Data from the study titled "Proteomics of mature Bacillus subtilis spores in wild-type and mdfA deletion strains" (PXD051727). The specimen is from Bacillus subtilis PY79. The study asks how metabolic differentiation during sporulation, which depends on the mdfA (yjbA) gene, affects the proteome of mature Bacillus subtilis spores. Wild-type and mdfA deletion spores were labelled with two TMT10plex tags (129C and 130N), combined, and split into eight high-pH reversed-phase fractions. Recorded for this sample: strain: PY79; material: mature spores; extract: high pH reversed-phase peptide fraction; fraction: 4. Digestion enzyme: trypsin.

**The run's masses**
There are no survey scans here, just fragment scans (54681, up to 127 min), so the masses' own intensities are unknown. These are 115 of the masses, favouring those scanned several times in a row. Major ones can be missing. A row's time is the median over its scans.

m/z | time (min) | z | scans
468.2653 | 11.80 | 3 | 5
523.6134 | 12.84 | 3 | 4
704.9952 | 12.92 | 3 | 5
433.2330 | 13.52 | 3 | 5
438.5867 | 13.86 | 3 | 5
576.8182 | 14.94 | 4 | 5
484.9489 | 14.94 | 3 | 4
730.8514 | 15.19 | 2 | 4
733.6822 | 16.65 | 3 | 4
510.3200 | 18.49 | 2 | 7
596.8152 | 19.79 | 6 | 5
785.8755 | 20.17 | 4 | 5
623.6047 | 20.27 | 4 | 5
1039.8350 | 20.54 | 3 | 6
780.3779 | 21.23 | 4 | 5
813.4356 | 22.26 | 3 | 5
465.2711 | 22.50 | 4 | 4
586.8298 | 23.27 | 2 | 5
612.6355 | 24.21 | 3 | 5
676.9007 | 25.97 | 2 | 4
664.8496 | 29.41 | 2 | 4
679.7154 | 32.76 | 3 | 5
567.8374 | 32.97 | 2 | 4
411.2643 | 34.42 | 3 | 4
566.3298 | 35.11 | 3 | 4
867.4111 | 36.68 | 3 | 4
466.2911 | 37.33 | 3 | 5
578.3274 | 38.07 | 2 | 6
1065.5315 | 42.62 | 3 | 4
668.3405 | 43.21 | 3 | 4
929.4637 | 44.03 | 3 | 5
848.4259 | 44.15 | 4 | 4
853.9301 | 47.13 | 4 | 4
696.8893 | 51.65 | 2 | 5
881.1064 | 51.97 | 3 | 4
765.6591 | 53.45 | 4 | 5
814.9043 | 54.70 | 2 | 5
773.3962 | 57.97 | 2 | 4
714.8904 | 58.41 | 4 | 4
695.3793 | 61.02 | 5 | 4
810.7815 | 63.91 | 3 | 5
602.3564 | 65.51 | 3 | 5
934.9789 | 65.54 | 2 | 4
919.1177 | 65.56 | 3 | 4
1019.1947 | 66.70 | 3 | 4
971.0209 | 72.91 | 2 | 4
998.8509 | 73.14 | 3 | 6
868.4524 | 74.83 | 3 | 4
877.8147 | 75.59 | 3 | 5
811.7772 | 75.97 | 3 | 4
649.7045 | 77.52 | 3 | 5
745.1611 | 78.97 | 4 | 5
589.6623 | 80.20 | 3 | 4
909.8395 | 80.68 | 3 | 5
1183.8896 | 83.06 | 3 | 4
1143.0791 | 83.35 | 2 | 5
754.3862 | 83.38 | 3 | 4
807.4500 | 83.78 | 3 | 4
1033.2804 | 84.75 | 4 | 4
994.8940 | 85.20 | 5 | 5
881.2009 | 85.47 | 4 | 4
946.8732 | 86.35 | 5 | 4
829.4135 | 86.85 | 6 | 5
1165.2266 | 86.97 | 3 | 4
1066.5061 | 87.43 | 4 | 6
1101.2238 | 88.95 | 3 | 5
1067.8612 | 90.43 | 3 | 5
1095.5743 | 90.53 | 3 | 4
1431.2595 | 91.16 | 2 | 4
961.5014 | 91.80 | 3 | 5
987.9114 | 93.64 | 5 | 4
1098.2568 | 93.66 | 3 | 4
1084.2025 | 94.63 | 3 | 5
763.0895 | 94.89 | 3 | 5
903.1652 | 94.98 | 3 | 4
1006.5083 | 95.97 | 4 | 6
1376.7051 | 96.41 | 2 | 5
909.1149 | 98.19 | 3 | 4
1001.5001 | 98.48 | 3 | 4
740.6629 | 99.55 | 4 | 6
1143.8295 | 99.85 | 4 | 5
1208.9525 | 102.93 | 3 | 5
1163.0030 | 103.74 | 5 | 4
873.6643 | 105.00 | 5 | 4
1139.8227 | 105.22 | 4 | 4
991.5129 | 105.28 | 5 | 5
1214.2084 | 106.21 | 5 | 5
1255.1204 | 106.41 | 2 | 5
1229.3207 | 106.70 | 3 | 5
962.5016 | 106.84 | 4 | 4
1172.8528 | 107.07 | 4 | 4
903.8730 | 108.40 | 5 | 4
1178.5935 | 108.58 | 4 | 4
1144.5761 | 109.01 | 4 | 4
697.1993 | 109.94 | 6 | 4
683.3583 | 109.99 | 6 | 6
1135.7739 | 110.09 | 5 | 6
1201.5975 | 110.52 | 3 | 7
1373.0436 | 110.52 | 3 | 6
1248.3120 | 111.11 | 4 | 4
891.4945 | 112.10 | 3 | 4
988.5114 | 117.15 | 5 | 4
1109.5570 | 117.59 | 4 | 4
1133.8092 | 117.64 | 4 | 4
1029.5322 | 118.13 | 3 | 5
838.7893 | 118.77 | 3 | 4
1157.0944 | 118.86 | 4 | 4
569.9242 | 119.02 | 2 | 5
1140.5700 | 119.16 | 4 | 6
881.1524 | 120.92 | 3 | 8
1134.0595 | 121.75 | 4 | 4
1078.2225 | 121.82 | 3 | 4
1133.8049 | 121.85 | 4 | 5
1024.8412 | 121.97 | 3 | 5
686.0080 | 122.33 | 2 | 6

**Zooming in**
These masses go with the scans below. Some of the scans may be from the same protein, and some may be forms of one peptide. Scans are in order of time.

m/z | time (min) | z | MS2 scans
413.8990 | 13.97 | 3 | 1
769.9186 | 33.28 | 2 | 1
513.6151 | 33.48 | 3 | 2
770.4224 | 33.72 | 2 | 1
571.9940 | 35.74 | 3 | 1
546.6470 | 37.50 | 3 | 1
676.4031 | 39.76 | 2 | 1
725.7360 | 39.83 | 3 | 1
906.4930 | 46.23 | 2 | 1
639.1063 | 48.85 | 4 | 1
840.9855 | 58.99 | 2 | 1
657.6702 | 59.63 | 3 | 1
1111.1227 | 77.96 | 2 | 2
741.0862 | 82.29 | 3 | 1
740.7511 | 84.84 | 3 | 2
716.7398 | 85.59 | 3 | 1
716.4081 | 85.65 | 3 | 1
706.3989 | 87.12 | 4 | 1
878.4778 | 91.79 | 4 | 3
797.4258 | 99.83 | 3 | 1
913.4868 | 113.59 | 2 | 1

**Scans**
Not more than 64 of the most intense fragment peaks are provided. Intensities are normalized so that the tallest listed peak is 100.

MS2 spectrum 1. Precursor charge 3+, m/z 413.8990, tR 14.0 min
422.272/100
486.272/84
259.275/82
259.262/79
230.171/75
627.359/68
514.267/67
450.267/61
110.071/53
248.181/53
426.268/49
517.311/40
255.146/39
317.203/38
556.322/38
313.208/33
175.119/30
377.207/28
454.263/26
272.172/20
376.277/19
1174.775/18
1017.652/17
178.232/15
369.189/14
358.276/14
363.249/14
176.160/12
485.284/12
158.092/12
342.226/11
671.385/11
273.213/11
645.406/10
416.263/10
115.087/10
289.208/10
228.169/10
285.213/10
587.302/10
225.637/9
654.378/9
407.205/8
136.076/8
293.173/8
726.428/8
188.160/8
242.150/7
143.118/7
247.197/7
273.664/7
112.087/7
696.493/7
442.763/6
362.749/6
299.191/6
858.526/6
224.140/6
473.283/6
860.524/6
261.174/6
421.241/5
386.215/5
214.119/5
Best match: (+229.16)-M(+15.99)HVAAVNPR 0.99
Source protein: Elongation factor Ts (tsf, P80700)
Peak labels: 110.071: H immonium, 112.087: R-NH3 immonium, 158.092: y1-NH3, 175.119: y1, 230.171: tag ion, 242.150: internal VAA, 255.146: y2-NH3, 272.172: y2, 369.189: y3-NH3, 377.207: b1, 386.215: y3, 450.267: b2-CH4SO, 485.284: y4, 486.272: a2, 514.267: b2, 556.322: y5, 627.359: y6, 726.428: y7

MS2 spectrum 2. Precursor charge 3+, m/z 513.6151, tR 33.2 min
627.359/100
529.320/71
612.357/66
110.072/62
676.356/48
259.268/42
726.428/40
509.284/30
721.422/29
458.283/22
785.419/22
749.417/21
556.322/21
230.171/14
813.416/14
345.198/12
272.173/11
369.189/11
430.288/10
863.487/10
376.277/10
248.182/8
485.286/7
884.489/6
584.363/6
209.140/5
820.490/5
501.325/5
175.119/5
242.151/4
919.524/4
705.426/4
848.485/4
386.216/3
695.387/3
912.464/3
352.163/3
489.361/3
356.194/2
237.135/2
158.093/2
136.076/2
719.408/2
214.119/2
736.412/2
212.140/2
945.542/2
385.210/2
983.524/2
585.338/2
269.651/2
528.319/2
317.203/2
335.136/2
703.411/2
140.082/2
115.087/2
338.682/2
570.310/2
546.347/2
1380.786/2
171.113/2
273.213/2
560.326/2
Against scan 1, this peptide measures about 299.15 Da heavier. Shared peaks include scan 1's y1, y2, y3, y4, y5, y6 and y7. Shifted by that mass: that scan's b1 to 676.356 (b4 here), b2 to 813.416 (b5 here).
Best match: (+229.16)-DIAM(+15.99)HVAAVNPR 0.99
Source protein: Elongation factor Ts (tsf, P80700)
Peak labels: 110.072: H immonium, 158.093: y1-NH3, 171.113: internal VA, 175.119: y1, 209.140: internal HV-CO, 214.119: internal VN, 230.171: tag ion, 237.135: internal HV, 242.151: internal VAA, 272.173: y2, 317.203: a1, 345.198: b1, 356.194: internal AAVN, 369.189: y3-NH3, 386.216: y3, 430.288: a2, 458.283: b2, 485.286: y4, 501.325: a3, 529.320: b3, 556.322: y5, 612.357: b4-CH4SO, 627.359: y6, 676.356: b4, 726.428: y7, 749.417: b5-CH4SO, 785.419: a5, 813.416: b5, 848.485: b6-CH4SO, 863.487: y8, 919.524: b7-CH4SO, 983.524: b7

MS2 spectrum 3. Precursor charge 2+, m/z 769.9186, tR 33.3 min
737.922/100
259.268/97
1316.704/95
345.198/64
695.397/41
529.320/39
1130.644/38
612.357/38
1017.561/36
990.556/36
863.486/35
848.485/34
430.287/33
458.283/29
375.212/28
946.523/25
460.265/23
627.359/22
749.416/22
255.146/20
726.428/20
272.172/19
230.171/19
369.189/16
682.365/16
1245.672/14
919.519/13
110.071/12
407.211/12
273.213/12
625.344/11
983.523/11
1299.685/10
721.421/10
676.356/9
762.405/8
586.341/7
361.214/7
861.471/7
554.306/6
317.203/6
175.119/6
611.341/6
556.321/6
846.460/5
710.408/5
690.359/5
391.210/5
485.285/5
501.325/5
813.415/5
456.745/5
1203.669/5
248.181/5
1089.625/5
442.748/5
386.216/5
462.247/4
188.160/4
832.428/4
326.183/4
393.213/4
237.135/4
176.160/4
The same neutral mass as scan 2, at another charge and at about the same time. Recurring here: scan 2's y1, y2, y3, y4, y5, y6, y7 and y8.
Best match: (+229.16)-DIAM(+15.99)HVAAVNPR 0.99
Source protein: Elongation factor Ts (tsf, P80700)
Peak labels: 110.071: H immonium, 175.119: y1, 230.171: tag ion, 255.146: y2-NH3, 272.172: y2, 317.203: a1, 345.198: b1, 369.189: y3-NH3, 386.216: y3, 430.287: a2, 456.745: b6++, 458.283: b2, 485.285: y4, 501.325: a3, 529.320: b3, 556.321: y5, 612.357: b4-CH4SO, 627.359: y6, 676.356: b4, 726.428: y7, 737.922: parent-CH4SO++, 749.416: b5-CH4SO, 813.415: b5, 846.460: y8-NH3, 848.485: b6-CH4SO, 863.486: y8, 919.519: b7-CH4SO, 946.523: y9-CH4SO, 983.523: b7, 990.556: b8-CH4SO, 1017.561: y10-CH4SO, 1089.625: b9-CH4SO, 1130.644: y11-CH4SO, 1203.669: b10-CH4SO

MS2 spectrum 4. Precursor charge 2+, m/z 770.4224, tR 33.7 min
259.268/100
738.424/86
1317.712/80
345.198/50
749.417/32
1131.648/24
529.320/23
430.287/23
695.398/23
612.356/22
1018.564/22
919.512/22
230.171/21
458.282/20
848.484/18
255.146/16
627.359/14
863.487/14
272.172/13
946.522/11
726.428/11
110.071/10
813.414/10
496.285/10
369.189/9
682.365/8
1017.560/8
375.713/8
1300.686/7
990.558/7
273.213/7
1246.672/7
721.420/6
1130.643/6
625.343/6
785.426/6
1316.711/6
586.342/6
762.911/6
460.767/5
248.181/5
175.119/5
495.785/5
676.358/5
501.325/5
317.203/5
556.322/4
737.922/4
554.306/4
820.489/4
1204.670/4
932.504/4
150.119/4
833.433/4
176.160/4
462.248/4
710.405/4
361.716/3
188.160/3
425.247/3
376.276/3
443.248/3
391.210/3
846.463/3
Best match: (+229.16)-DIAM(+15.99)HVAAVNPR selected as M+1 0.99
Source protein: Elongation factor Ts (tsf, P80700)
Peak labels: 110.071: H immonium, 175.119: y1, 230.171: tag ion, 255.146: y2-NH3, 272.172: y2, 317.203: a1, 345.198: b1, 369.189: y3-NH3, 430.287: a2, 458.282: b2, 501.325: a3, 529.320: b3, 556.322: y5, 612.356: b4-CH4SO, 627.359: y6, 676.358: b4, 726.428: y7, 737.922: parent-CH4SO++, 738.424: parent-CH4SO++ 13C, 749.417: b5-CH4SO, 813.414: b5, 846.463: y8-NH3, 848.484: b6-CH4SO, 863.487: y8, 946.522: y9-CH4SO, 990.558: b8-CH4SO, 1017.560: y10-CH4SO, 1018.564: y10-CH4SO 13C, 1130.643: y11-CH4SO, 1131.648: y11-CH4SO 13C

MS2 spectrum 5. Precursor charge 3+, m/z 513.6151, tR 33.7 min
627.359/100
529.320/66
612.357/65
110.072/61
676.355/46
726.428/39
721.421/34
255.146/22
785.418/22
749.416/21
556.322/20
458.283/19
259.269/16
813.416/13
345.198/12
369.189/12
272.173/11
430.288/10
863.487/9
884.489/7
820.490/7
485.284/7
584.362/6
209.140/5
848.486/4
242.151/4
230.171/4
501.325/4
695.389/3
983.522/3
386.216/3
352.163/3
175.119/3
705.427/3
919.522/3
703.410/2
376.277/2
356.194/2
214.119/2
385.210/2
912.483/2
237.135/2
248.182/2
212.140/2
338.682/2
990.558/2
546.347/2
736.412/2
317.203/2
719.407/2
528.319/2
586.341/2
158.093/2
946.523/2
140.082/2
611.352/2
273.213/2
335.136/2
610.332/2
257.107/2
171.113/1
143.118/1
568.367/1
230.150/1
Same precursor as scan 2. The peaks in common include that scan's y1, y2, y3, y4, y5, y6, y7 and y8.
Best match: (+229.16)-DIAM(+15.99)HVAAVNPR 0.99
Source protein: Elongation factor Ts (tsf, P80700)
Peak labels: 110.072: H immonium, 143.118: internal VA-CO, 158.093: y1-NH3, 171.113: internal VA, 175.119: y1, 209.140: internal HV-CO, 214.119: internal VN, 230.171: tag ion, 237.135: internal HV, 242.151: internal VAA, 255.146: y2-NH3, 272.173: y2, 317.203: a1, 345.198: b1, 356.194: internal AAVN, 369.189: y3-NH3, 386.216: y3, 430.288: a2, 458.283: b2, 485.284: y4, 501.325: a3, 529.320: b3, 556.322: y5, 610.332: y6-NH3, 612.357: b4-CH4SO, 627.359: y6, 676.355: b4, 726.428: y7, 749.416: b5-CH4SO, 785.418: a5, 813.416: b5, 848.486: b6-CH4SO, 863.487: y8, 884.489: a6, 912.483: b6, 919.522: b7-CH4SO, 946.523: y9-CH4SO, 983.522: b7, 990.558: b8-CH4SO

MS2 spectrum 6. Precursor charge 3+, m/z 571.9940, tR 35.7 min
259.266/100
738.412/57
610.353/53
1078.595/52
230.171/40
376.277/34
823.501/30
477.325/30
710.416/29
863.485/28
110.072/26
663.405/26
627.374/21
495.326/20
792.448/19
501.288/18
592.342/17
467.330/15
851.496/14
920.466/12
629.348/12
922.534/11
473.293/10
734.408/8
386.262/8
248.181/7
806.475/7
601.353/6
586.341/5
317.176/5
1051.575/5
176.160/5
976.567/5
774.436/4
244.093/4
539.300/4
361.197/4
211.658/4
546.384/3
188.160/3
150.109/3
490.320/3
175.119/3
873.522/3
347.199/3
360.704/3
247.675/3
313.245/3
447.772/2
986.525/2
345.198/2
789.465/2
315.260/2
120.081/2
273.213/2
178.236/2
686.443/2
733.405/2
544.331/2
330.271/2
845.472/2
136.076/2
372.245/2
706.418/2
Best match: HK(+229.16)DQIAEWTK(+229.16) 0.99
Source protein: Glycine betaine-binding protein OpuAC (opuAC, P46922)
Peak labels: 110.072: H immonium, 230.171: tag ion, 244.093: internal DQ, 360.704: b4-H2O++, 361.197: b4-NH3++, 376.277: y1, 467.330: a2, 473.293: internal K(+229.16)D, 477.325: y2, 495.326: b2, 592.342: b3-H2O, 601.353: internal K(+229.16)DQ, 610.353: b3, 663.405: y3, 710.416: a4, 738.412: b4, 774.436: y4-H2O, 792.448: y4, 823.501: a5, 845.472: y5-H2O, 851.496: b5, 863.485: y5, 922.534: b6, 976.567: y6, 1051.575: b7

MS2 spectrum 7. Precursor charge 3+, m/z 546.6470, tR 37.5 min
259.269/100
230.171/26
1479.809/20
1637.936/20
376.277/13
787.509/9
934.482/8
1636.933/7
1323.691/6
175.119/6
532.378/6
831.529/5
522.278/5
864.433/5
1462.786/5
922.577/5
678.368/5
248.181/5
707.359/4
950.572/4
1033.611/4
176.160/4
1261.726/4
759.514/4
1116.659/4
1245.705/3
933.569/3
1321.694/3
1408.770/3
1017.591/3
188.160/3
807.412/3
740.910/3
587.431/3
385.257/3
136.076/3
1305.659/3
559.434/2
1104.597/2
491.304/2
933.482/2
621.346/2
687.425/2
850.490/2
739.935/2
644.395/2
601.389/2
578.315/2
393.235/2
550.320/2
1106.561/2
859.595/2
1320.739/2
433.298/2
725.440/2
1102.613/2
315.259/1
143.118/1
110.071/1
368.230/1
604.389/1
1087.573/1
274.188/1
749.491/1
Best match: (+229.16)-YEVGEGIEK(+229.16)R 0.99
Source protein: Elongation factor Ts (tsf, P80700)
Peak labels: 136.076: Y immonium, 175.119: y1, 230.171: tag ion, 393.235: b1, 522.278: b2, 532.378: y2, 550.320: y8-NH3++, 621.346: b3, 644.395: y3-NH3, 678.368: b4, 807.412: b5, 831.529: y5, 864.433: b6, 1017.591: y7, 1106.561: b8, 1116.659: y8, 1245.705: y9, 1637.936: parent

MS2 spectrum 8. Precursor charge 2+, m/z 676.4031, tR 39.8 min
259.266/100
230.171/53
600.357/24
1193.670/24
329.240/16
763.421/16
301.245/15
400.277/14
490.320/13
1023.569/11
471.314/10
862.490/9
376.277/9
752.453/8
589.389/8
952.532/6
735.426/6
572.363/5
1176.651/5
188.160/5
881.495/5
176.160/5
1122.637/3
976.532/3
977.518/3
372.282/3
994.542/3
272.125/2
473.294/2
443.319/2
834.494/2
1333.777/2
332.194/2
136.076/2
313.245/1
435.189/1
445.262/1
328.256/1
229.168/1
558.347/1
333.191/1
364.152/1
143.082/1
Best match: (+229.16)-VAAEYVNK(+229.16) 0.99
Source protein: Glycine betaine-binding protein OpuAC (opuAC, P46922)
Peak labels: 136.076: Y immonium, 143.082: internal AA, 230.171: tag ion, 272.125: internal AAE, 301.245: a1, 329.240: b1, 364.152: internal AEY, 372.282: a2, 376.277: y1, 400.277: b2, 435.189: internal AAEY, 443.319: a3, 471.314: b3, 473.294: y2-NH3, 490.320: y2, 572.363: y3-NH3, 589.389: y3, 600.357: b4, 735.426: y4-NH3, 752.453: y4, 763.421: b5, 834.494: a6, 862.490: b6, 881.495: y5, 952.532: y6, 976.532: b7, 1023.569: y7

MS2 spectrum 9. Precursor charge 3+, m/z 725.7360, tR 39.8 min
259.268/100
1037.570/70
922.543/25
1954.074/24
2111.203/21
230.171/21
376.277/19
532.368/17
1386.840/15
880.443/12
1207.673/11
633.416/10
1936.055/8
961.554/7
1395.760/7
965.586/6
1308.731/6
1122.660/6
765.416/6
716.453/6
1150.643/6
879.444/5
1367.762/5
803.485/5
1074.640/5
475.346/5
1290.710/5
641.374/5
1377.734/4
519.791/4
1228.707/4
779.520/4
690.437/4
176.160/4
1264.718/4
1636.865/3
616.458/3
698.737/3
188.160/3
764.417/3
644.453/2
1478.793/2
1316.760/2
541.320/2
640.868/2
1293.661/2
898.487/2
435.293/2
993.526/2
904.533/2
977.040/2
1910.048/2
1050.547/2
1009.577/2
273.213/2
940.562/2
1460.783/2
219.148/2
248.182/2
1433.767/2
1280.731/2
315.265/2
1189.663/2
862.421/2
Best match: (+229.16)-GK(+229.16)YDDIGTSM(+15.99)TGVK(+229.16) 0.99
Source protein: Glycine betaine-binding protein OpuAC (opuAC, P46922)
Peak labels: 230.171: tag ion, 376.277: y1, 475.346: y2, 532.368: y3, 616.458: a2, 633.416: y4, 644.453: b2, 716.453: y5-CH4SO, 779.520: a3, 803.485: y6-CH4SO, 904.533: b4-H2O, 922.543: b4, 961.554: y8-CH4SO, 1009.577: a5, 1037.570: b5, 1074.640: y9-CH4SO, 1189.663: b7-H2O, 1207.673: b7, 1280.731: a8, 1290.710: b8-H2O, 1308.731: b8, 1367.762: a9, 1395.760: b9, 1478.793: b10-CH4SO, 1636.865: b12-CH4SO

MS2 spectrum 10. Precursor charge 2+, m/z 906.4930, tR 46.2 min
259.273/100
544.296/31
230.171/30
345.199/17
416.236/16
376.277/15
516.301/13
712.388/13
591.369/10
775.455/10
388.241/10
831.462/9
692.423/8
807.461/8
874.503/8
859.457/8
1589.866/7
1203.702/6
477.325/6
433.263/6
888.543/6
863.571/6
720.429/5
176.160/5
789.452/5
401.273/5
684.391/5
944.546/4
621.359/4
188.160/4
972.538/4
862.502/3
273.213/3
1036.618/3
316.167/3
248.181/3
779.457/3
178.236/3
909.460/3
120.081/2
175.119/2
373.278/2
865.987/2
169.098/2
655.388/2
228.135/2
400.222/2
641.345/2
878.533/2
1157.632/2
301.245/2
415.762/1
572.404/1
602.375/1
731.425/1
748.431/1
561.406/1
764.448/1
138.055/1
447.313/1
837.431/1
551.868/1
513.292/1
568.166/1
Best match: (+229.16)-DAQPAFIM(+15.99)TNTK(+229.16) selected as M+1 0.99
Source protein: Dimodular nonribosomal peptide synthase (dhbF, P45745)
Peak labels: 120.081: F immonium, 230.171: tag ion, 316.167: internal PAF, 345.199: b1, 376.277: y1, 388.241: a2, 416.236: b2, 477.325: y2, 516.301: a3, 544.296: b3, 591.369: y3, 641.345: b4, 684.391: a5, 692.423: y4, 712.388: b5, 775.455: y5-CH4SO, 831.462: a6, 859.457: b6, 888.543: y6-CH4SO, 944.546: a7, 972.538: b7, 1203.702: y9-CH4SO

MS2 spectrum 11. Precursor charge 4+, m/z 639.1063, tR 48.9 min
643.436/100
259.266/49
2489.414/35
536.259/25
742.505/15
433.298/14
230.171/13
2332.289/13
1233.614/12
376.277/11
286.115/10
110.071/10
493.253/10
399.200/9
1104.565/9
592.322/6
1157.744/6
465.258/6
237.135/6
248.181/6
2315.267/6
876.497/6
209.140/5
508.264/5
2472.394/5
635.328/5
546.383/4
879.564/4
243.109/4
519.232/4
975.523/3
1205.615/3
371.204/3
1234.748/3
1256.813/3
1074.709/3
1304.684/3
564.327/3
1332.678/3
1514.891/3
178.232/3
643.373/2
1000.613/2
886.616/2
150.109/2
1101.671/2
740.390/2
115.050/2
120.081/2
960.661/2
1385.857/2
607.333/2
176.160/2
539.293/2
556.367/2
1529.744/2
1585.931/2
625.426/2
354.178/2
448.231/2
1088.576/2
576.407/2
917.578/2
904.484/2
Best match: (+229.16)-RQENFAEEVM(+15.99)NQVK(+229.16)K(+229.16) 0.90
Source protein: Elongation factor Ts (tsf, P80700)
Peak labels: 120.081: F immonium, 230.171: tag ion, 376.277: y1, 643.373: b3, 740.390: b4-NH3, 904.484: b5, 960.661: y4, 975.523: b6, 1074.709: y5, 1104.565: b7, 1157.744: y6-CH4SO, 1205.615: a8, 1233.614: b8, 1256.813: y7-CH4SO, 1304.684: a9, 1332.678: b9, 1385.857: y8-CH4SO, 1514.891: y9-CH4SO, 1585.931: y10-CH4SO

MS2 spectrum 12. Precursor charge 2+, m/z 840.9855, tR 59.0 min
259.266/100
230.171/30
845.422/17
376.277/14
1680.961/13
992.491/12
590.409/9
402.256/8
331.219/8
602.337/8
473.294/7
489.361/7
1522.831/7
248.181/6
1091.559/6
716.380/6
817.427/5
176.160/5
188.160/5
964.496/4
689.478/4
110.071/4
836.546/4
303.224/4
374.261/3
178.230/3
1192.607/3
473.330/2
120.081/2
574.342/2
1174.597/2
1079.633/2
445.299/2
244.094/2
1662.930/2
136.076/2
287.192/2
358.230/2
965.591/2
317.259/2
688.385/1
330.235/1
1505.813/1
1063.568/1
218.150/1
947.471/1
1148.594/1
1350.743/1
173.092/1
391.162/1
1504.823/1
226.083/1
Best match: (+229.16)-TAAENEFVTLK(+229.16) 0.99
Source protein: Keratin, type II cytoskeletal 6A (KRT6A, P02538, Homo sapiens) (or a close relative), a common contaminant
Peak labels: 120.081: F immonium, 230.171: tag ion, 303.224: a1, 331.219: b1, 374.261: a2, 376.277: y1, 391.162: internal NEF, 402.256: b2, 445.299: a3, 473.294: b3, 489.361: y2, 574.342: a4, 590.409: y3, 602.337: b4, 688.385: a5, 689.478: y4, 716.380: b5, 817.427: a6, 836.546: y5, 845.422: b6, 964.496: a7, 965.591: y6, 992.491: b7, 1063.568: a8, 1079.633: y7, 1091.559: b8, 1174.597: b9-H2O, 1192.607: b9, 1350.743: y10, 1680.961: parent

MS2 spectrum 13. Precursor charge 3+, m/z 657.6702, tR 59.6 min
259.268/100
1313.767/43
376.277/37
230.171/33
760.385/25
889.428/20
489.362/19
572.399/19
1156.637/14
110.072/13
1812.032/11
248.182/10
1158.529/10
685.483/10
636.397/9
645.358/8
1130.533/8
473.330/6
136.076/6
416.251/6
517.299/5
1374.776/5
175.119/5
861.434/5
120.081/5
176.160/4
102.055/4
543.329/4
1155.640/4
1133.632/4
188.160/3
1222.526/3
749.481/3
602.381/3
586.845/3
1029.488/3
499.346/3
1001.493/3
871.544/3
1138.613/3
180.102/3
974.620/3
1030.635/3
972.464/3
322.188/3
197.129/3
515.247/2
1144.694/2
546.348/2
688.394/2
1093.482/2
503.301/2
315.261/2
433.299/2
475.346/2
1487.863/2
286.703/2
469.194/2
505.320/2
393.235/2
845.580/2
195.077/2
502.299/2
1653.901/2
Best match: (+229.16)-WTQDEM(+15.99)GEIM(+15.99)IK(+229.16) 0.99
Source protein: Glycine betaine-binding protein OpuAC (opuAC, P46922)
Peak labels: 102.055: E immonium, 230.171: tag ion, 376.277: y1, 416.251: b1, 489.362: y2, 517.299: b2, 572.399: y3-CH4SO, 636.397: y3, 645.358: b3, 685.483: y4-CH4SO, 749.481: y4, 760.385: b4, 861.434: a5, 871.544: y6-CH4SO, 889.428: b5, 972.464: b6-CH4SO, 1029.488: b7-CH4SO, 1093.482: b7, 1158.529: b8-CH4SO, 1222.526: b8

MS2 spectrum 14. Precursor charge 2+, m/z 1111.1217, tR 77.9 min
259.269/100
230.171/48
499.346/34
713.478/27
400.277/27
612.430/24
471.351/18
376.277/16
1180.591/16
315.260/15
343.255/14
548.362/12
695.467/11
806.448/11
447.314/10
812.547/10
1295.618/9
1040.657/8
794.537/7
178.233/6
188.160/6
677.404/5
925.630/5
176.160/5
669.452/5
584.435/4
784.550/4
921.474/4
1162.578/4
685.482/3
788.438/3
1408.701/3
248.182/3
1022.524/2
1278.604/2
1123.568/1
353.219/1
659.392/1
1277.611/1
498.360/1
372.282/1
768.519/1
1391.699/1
Best match: (+229.16)-IGVLTVLN(+0.98)GTTDEETAK(+229.16) selected as M+1 0.90
Source protein: Elongation factor Ts (tsf, P80700)
Peak labels: 230.171: tag ion, 315.260: a1, 343.255: b1, 372.282: a2, 376.277: y1, 400.277: b2, 447.314: y2, 471.351: a3, 499.346: b3, 548.362: y3, 584.435: a4, 612.430: b4, 659.392: y4-H2O, 677.404: y4, 685.482: a5, 695.467: b5-H2O, 713.478: b5, 784.550: a6, 788.438: y5-H2O, 794.537: b6-H2O, 806.448: y5, 812.547: b6, 921.474: y6, 925.630: b7, 1022.524: y7, 1040.657: b8, 1123.568: y8, 1162.578: y9-H2O, 1180.591: y9, 1277.611: y10-H2O, 1278.604: y10-NH3, 1295.618: y10, 1408.701: y11

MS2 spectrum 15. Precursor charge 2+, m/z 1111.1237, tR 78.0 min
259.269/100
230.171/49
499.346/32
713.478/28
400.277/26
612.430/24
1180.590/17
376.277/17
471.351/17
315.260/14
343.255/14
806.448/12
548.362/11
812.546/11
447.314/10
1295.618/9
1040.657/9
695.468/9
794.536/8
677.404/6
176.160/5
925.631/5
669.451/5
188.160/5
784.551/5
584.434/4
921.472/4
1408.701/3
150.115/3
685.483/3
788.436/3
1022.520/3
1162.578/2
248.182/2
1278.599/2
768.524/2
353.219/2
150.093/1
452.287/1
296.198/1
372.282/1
Best match: (+229.16)-IGVLTVLN(+0.98)GTTDEETAK(+229.16) selected as M+1 0.90
Source protein: Elongation factor Ts (tsf, P80700)
Peak labels: 230.171: tag ion, 315.260: a1, 343.255: b1, 372.282: a2, 376.277: y1, 400.277: b2, 447.314: y2, 471.351: a3, 499.346: b3, 548.362: y3, 584.434: a4, 612.430: b4, 677.404: y4, 685.483: a5, 695.468: b5-H2O, 713.478: b5, 784.551: a6, 788.436: y5-H2O, 794.536: b6-H2O, 806.448: y5, 812.546: b6, 921.472: y6, 925.631: b7, 1022.520: y7, 1040.657: b8, 1162.578: y9-H2O, 1180.590: y9, 1278.599: y10-NH3, 1295.618: y10, 1408.701: y11

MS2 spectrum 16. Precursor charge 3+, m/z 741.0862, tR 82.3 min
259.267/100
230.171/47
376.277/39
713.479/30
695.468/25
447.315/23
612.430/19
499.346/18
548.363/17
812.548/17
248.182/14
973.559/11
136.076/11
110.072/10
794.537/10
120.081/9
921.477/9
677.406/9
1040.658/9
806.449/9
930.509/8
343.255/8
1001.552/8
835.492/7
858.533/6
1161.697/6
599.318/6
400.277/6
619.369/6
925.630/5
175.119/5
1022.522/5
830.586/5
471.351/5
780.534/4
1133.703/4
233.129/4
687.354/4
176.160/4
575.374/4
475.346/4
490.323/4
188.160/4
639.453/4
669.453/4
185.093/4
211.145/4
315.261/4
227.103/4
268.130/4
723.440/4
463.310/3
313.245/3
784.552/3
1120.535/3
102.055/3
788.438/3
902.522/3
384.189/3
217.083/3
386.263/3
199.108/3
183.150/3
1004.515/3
Best match: (+229.16)-IGVLTVLN(+0.98)GTTDEETAK(+229.16) selected as M+1 0.90
Source protein: Elongation factor Ts (tsf, P80700)
Peak labels: 102.055: E immonium, 217.083: internal TD, 230.171: tag ion, 315.261: a1, 343.255: b1, 376.277: y1, 400.277: b2, 447.315: y2, 471.351: a3, 499.346: b3, 548.363: y3, 612.430: b4, 677.406: y4, 695.468: b5-H2O, 713.479: b5, 784.552: a6, 788.438: y5-H2O, 794.537: b6-H2O, 806.449: y5, 812.548: b6, 921.477: y6, 925.630: b7, 1004.515: y7-H2O, 1022.522: y7, 1040.658: b8

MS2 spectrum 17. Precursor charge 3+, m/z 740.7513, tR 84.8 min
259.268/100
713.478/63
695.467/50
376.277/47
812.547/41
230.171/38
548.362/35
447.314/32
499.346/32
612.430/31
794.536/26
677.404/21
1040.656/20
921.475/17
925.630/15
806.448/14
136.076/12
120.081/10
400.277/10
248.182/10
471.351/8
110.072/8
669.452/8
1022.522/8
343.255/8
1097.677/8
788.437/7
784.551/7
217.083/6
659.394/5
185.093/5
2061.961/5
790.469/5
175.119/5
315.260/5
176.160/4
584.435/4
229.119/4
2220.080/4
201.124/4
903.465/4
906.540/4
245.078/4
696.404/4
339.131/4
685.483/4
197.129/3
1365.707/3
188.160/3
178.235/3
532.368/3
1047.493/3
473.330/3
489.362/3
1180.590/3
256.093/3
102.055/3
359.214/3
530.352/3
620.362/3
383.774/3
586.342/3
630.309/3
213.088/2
Best match: (+229.16)-IGVLTVLN(+0.98)GTTDEETAK(+229.16) 0.99
Source protein: Elongation factor Ts (tsf, P80700)
Peak labels: 102.055: E immonium, 201.124: internal TV, 217.083: internal TD, 229.119: internal LN(+0.98), 230.171: tag ion, 245.078: internal DE, 315.260: a1, 343.255: b1, 376.277: y1, 400.277: b2, 447.314: y2, 471.351: a3, 499.346: b3, 530.352: y3-H2O, 548.362: y3, 584.435: a4, 612.430: b4, 659.394: y4-H2O, 677.404: y4, 685.483: a5, 695.467: b5-H2O, 713.478: b5, 784.551: a6, 788.437: y5-H2O, 794.536: b6-H2O, 806.448: y5, 812.547: b6, 903.465: y6-H2O, 921.475: y6, 925.630: b7, 1022.522: y7, 1040.656: b8, 1097.677: b9, 1180.590: y9

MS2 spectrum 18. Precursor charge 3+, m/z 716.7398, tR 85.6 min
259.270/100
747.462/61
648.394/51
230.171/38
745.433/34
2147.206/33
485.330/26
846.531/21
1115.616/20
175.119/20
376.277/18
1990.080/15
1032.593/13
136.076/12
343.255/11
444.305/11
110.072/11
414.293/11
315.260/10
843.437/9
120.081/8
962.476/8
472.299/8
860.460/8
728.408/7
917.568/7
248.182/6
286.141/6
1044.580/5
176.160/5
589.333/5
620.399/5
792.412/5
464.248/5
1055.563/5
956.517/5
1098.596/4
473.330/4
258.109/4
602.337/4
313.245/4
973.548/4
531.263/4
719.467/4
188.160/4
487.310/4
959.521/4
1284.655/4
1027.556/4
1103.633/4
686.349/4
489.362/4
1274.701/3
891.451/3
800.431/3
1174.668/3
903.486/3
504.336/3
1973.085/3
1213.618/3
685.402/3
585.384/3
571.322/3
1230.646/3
Best match: (+229.16)-LAAYVVADAAIDTAELRR selected as M+1 0.99
Source protein: Dimodular nonribosomal peptide synthase (dhbF, P45745)
Peak labels: 136.076: Y immonium, 175.119: y1, 230.171: tag ion, 258.109: internal ADA, 286.141: internal VAD, 315.260: a1, 343.255: b1, 414.293: b2, 444.305: y3, 485.330: b3, 620.399: a4, 648.394: b4, 719.467: a5, 728.408: y6-NH3, 745.433: y6, 747.462: b5, 843.437: y7-NH3, 846.531: b6, 860.460: y7, 917.568: b7, 956.517: y8-NH3, 973.548: y8, 1027.556: y9-NH3, 1032.593: b8, 1044.580: y9, 1098.596: y10-NH3, 1103.633: b9, 1115.616: y10, 1174.668: b10, 1213.618: y11-NH3, 1230.646: y11, 1284.655: y12-NH3, 1973.085: b17, 2147.206: parent

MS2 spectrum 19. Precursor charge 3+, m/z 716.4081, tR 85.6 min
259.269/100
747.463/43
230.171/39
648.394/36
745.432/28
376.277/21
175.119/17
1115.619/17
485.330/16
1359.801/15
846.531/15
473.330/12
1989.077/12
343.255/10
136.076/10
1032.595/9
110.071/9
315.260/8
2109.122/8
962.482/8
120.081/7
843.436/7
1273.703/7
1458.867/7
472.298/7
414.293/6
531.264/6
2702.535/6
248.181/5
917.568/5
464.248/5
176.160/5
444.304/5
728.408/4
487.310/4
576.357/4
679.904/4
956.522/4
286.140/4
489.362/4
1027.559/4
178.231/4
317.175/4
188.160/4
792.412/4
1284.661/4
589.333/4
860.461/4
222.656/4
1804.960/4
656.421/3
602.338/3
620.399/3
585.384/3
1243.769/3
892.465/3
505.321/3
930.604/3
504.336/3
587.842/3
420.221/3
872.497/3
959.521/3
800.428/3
Best match: (+229.16)-LAAYVVADAAIDTAELRR 0.99
Source protein: Dimodular nonribosomal peptide synthase (dhbF, P45745)
Peak labels: 136.076: Y immonium, 175.119: y1, 222.656: y3++, 230.171: tag ion, 286.140: internal VAD, 315.260: a1, 343.255: b1, 414.293: b2, 444.304: y3, 485.330: b3, 620.399: a4, 648.394: b4, 728.408: y6-NH3, 745.432: y6, 747.463: b5, 843.436: y7-NH3, 846.531: b6, 860.461: y7, 917.568: b7, 956.522: y8-NH3, 1027.559: y9-NH3, 1032.595: b8, 1115.619: y10, 1284.661: y12-NH3, 1804.960: y17

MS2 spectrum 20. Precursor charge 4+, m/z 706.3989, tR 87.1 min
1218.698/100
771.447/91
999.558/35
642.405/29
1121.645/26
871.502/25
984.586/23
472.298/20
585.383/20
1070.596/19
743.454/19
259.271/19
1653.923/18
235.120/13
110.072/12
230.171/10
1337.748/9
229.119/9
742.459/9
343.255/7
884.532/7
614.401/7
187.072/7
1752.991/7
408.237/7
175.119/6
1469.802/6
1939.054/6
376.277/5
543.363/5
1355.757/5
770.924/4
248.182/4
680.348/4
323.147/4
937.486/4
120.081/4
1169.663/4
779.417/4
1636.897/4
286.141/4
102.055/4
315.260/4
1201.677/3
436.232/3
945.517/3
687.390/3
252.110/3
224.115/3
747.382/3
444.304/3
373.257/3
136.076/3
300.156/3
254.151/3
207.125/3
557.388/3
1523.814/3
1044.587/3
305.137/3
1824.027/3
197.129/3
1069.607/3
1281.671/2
Best match: (+229.16)-IELGEIDAVLANHPHIEQAAVVVR 0.99
Source protein: Dimodular nonribosomal peptide synthase (dhbF, P45745)
Peak labels: 102.055: E immonium, 110.072: H immonium, 175.119: y1, 187.072: internal GE, 207.125: internal HP-CO, 224.115: internal NH-CO, 229.119: internal ID, 230.171: tag ion, 235.120: internal HP, 252.110: internal NH, 286.141: internal DAV, 300.156: internal ELG, 315.260: a1, 323.147: internal ANH, 343.255: b1, 373.257: y3, 436.232: internal LANH, 444.304: a2, 472.298: b2, 543.363: y5, 557.388: a3, 585.383: b3, 614.401: y6, 642.405: b4, 742.459: y7, 743.454: a5, 770.924: y14++, 771.447: b5, 871.502: y8, 884.532: b6, 984.586: y9, 999.558: b7, 1070.596: b8, 1121.645: y10, 1169.663: b9, 1201.677: y11-NH3, 1218.698: y11, 1337.748: y12-H2O, 1355.757: y12, 1469.802: y13, 1523.814: y14-NH3, 1636.897: y15-NH3, 1653.923: y15, 1752.991: y16, 1824.027: y17, 1939.054: y18

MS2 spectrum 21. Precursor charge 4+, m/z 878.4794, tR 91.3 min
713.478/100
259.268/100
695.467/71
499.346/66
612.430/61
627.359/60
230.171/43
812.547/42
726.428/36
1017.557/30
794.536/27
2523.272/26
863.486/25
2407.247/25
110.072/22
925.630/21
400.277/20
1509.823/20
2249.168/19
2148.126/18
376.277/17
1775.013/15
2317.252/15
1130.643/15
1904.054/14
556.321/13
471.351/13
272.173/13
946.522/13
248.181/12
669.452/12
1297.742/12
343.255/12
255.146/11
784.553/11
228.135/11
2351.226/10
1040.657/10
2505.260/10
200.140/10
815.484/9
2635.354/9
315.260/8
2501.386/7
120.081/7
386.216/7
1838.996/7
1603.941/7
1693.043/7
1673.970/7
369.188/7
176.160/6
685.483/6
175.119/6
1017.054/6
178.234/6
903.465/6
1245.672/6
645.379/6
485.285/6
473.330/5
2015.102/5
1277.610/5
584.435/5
Relative to scan 17, the neutral mass is about 1290.66 Da heavier. The peaks in common include that scan's b1, b2, b3, b4, b5, b6, b7 and b8.
Best match: (+229.16)-IGVLTVLN(+0.98)GTTDEETAK(+229.16)DIAM(+15.99)HVAAVNPR 0.95
Source protein: Elongation factor Ts (tsf, P80700)
Peak labels: 110.072: H immonium, 175.119: y1, 230.171: tag ion, 255.146: y2-NH3, 272.173: y2, 315.260: a1, 343.255: b1, 369.188: y3-NH3, 386.216: y3, 400.277: b2, 471.351: a3, 485.285: y4, 499.346: b3, 556.321: y5, 584.435: a4, 612.430: b4, 627.359: y6, 645.379: internal TAK(+229.16)D, 685.483: a5, 695.467: b5-H2O, 713.478: b5, 726.428: y7, 784.553: a6, 794.536: b6-H2O, 812.547: b6, 863.486: y8, 925.630: b7, 946.522: y9-CH4SO, 1017.557: y10-CH4SO, 1040.657: b8, 1130.643: y11-CH4SO, 1245.672: y12-CH4SO, 1673.970: y14-CH4SO, 1775.013: y15-CH4SO, 1904.054: y16-CH4SO, 2148.126: y18-CH4SO, 2249.168: y19-CH4SO, 2317.252: b18, 2407.247: y21-CH4SO, 2501.386: b20, 2635.354: y23-CH4SO

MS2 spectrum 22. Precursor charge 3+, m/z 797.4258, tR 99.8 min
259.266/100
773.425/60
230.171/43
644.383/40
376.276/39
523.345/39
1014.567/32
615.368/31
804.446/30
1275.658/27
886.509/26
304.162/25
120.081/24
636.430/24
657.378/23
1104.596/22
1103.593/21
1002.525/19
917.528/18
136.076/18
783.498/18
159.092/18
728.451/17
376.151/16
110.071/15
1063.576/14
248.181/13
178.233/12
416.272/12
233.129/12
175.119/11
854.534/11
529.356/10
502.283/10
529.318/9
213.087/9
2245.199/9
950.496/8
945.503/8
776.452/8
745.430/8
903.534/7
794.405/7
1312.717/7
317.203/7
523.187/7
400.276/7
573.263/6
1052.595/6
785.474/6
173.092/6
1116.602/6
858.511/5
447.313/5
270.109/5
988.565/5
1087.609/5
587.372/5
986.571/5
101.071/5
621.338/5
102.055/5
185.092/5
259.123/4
Best match: (+229.16)-SVIDELQPYDM(+15.99)AFIFK(+229.16) 0.90
Peak labels: 101.071: Q immonium, 102.055: E immonium, 120.081: F immonium, 136.076: Y immonium, 230.171: tag ion, 317.203: b1, 376.151: internal PYD, 376.276: y1, 416.272: b2, 523.187: internal PYDM(+15.99), 523.345: y2, 529.356: b3, 636.430: y3, 644.383: b4, 745.430: a5, 773.425: b5, 783.498: y4, 854.534: y5, 858.511: a6, 886.509: b6, 986.571: a7, 1014.567: b7, 1052.595: y7-CH4SO, 1116.602: y7, 1312.717: y9-CH4SO

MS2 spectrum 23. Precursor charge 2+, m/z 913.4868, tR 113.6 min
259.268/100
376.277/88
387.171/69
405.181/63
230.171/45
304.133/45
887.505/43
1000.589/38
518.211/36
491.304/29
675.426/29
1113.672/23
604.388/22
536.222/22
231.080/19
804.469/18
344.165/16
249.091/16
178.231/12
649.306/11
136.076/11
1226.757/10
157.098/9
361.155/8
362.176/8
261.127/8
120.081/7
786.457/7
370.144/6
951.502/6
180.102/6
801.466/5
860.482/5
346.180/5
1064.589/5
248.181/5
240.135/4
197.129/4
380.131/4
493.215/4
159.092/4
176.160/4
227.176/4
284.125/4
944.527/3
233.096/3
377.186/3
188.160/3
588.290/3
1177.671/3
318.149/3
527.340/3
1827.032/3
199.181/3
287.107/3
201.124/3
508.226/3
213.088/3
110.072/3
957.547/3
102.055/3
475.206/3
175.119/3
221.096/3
Best match: unknown

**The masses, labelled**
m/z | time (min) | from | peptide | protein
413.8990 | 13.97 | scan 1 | (+229.16)-M(+15.99)HVAAVNPR | tsf
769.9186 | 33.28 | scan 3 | (+229.16)-DIAM(+15.99)HVAAVNPR | tsf
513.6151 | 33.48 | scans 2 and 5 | (+229.16)-DIAM(+15.99)HVAAVNPR | tsf
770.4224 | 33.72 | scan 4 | (+229.16)-DIAM(+15.99)HVAAVNPR selected as M+1 | tsf
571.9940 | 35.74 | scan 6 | HK(+229.16)DQIAEWTK(+229.16) | opuAC
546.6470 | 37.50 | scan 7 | (+229.16)-YEVGEGIEK(+229.16)R | tsf
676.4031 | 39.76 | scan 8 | (+229.16)-VAAEYVNK(+229.16) | opuAC
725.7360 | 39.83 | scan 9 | (+229.16)-GK(+229.16)YDDIGTSM(+15.99)TGVK(+229.16) | opuAC
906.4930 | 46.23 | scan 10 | (+229.16)-DAQPAFIM(+15.99)TNTK(+229.16) selected as M+1 | dhbF
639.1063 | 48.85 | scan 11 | (+229.16)-RQENFAEEVM(+15.99)NQVK(+229.16)K(+229.16) | tsf
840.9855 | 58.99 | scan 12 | (+229.16)-TAAENEFVTLK(+229.16) | KRT6A of Homo sapiens (or a close relative), a contaminant
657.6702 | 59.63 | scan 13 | (+229.16)-WTQDEM(+15.99)GEIM(+15.99)IK(+229.16) | opuAC
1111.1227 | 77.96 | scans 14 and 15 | (+229.16)-IGVLTVLN(+0.98)GTTDEETAK(+229.16) selected as M+1 | tsf
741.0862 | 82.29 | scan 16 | (+229.16)-IGVLTVLN(+0.98)GTTDEETAK(+229.16) selected as M+1 | tsf
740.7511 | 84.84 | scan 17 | (+229.16)-IGVLTVLN(+0.98)GTTDEETAK(+229.16) | tsf
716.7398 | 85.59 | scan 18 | (+229.16)-LAAYVVADAAIDTAELRR selected as M+1 | dhbF
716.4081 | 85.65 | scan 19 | (+229.16)-LAAYVVADAAIDTAELRR | dhbF
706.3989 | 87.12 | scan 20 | (+229.16)-IELGEIDAVLANHPHIEQAAVVVR | dhbF
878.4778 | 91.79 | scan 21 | (+229.16)-IGVLTVLN(+0.98)GTTDEETAK(+229.16)DIAM(+15.99)HVAAVNPR | tsf
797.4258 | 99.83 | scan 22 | (+229.16)-SVIDELQPYDM(+15.99)AFIFK(+229.16) | -
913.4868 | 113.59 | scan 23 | unknown | -

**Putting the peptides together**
- Scans 1, 2, 3, 4, 5, 7, 11, 14, 15, 16, 17 and 21: 6 peptides of Elongation factor Ts (tsf, P80700). These scans cover residues 162-190 and 270-293 of its 293 residues.
- Scans 6, 8, 9 and 13: 4 peptides of Glycine betaine-binding protein OpuAC (opuAC, P46922). These scans cover residues 144-155, 165-182 and 260-273 of its 293 residues.
- Scans 10, 18, 19 and 20: 3 peptides of Dimodular nonribosomal peptide synthase (dhbF, P45745). These scans cover residues 865-888, 897-914 and 1609-1620 of its 2378 residues.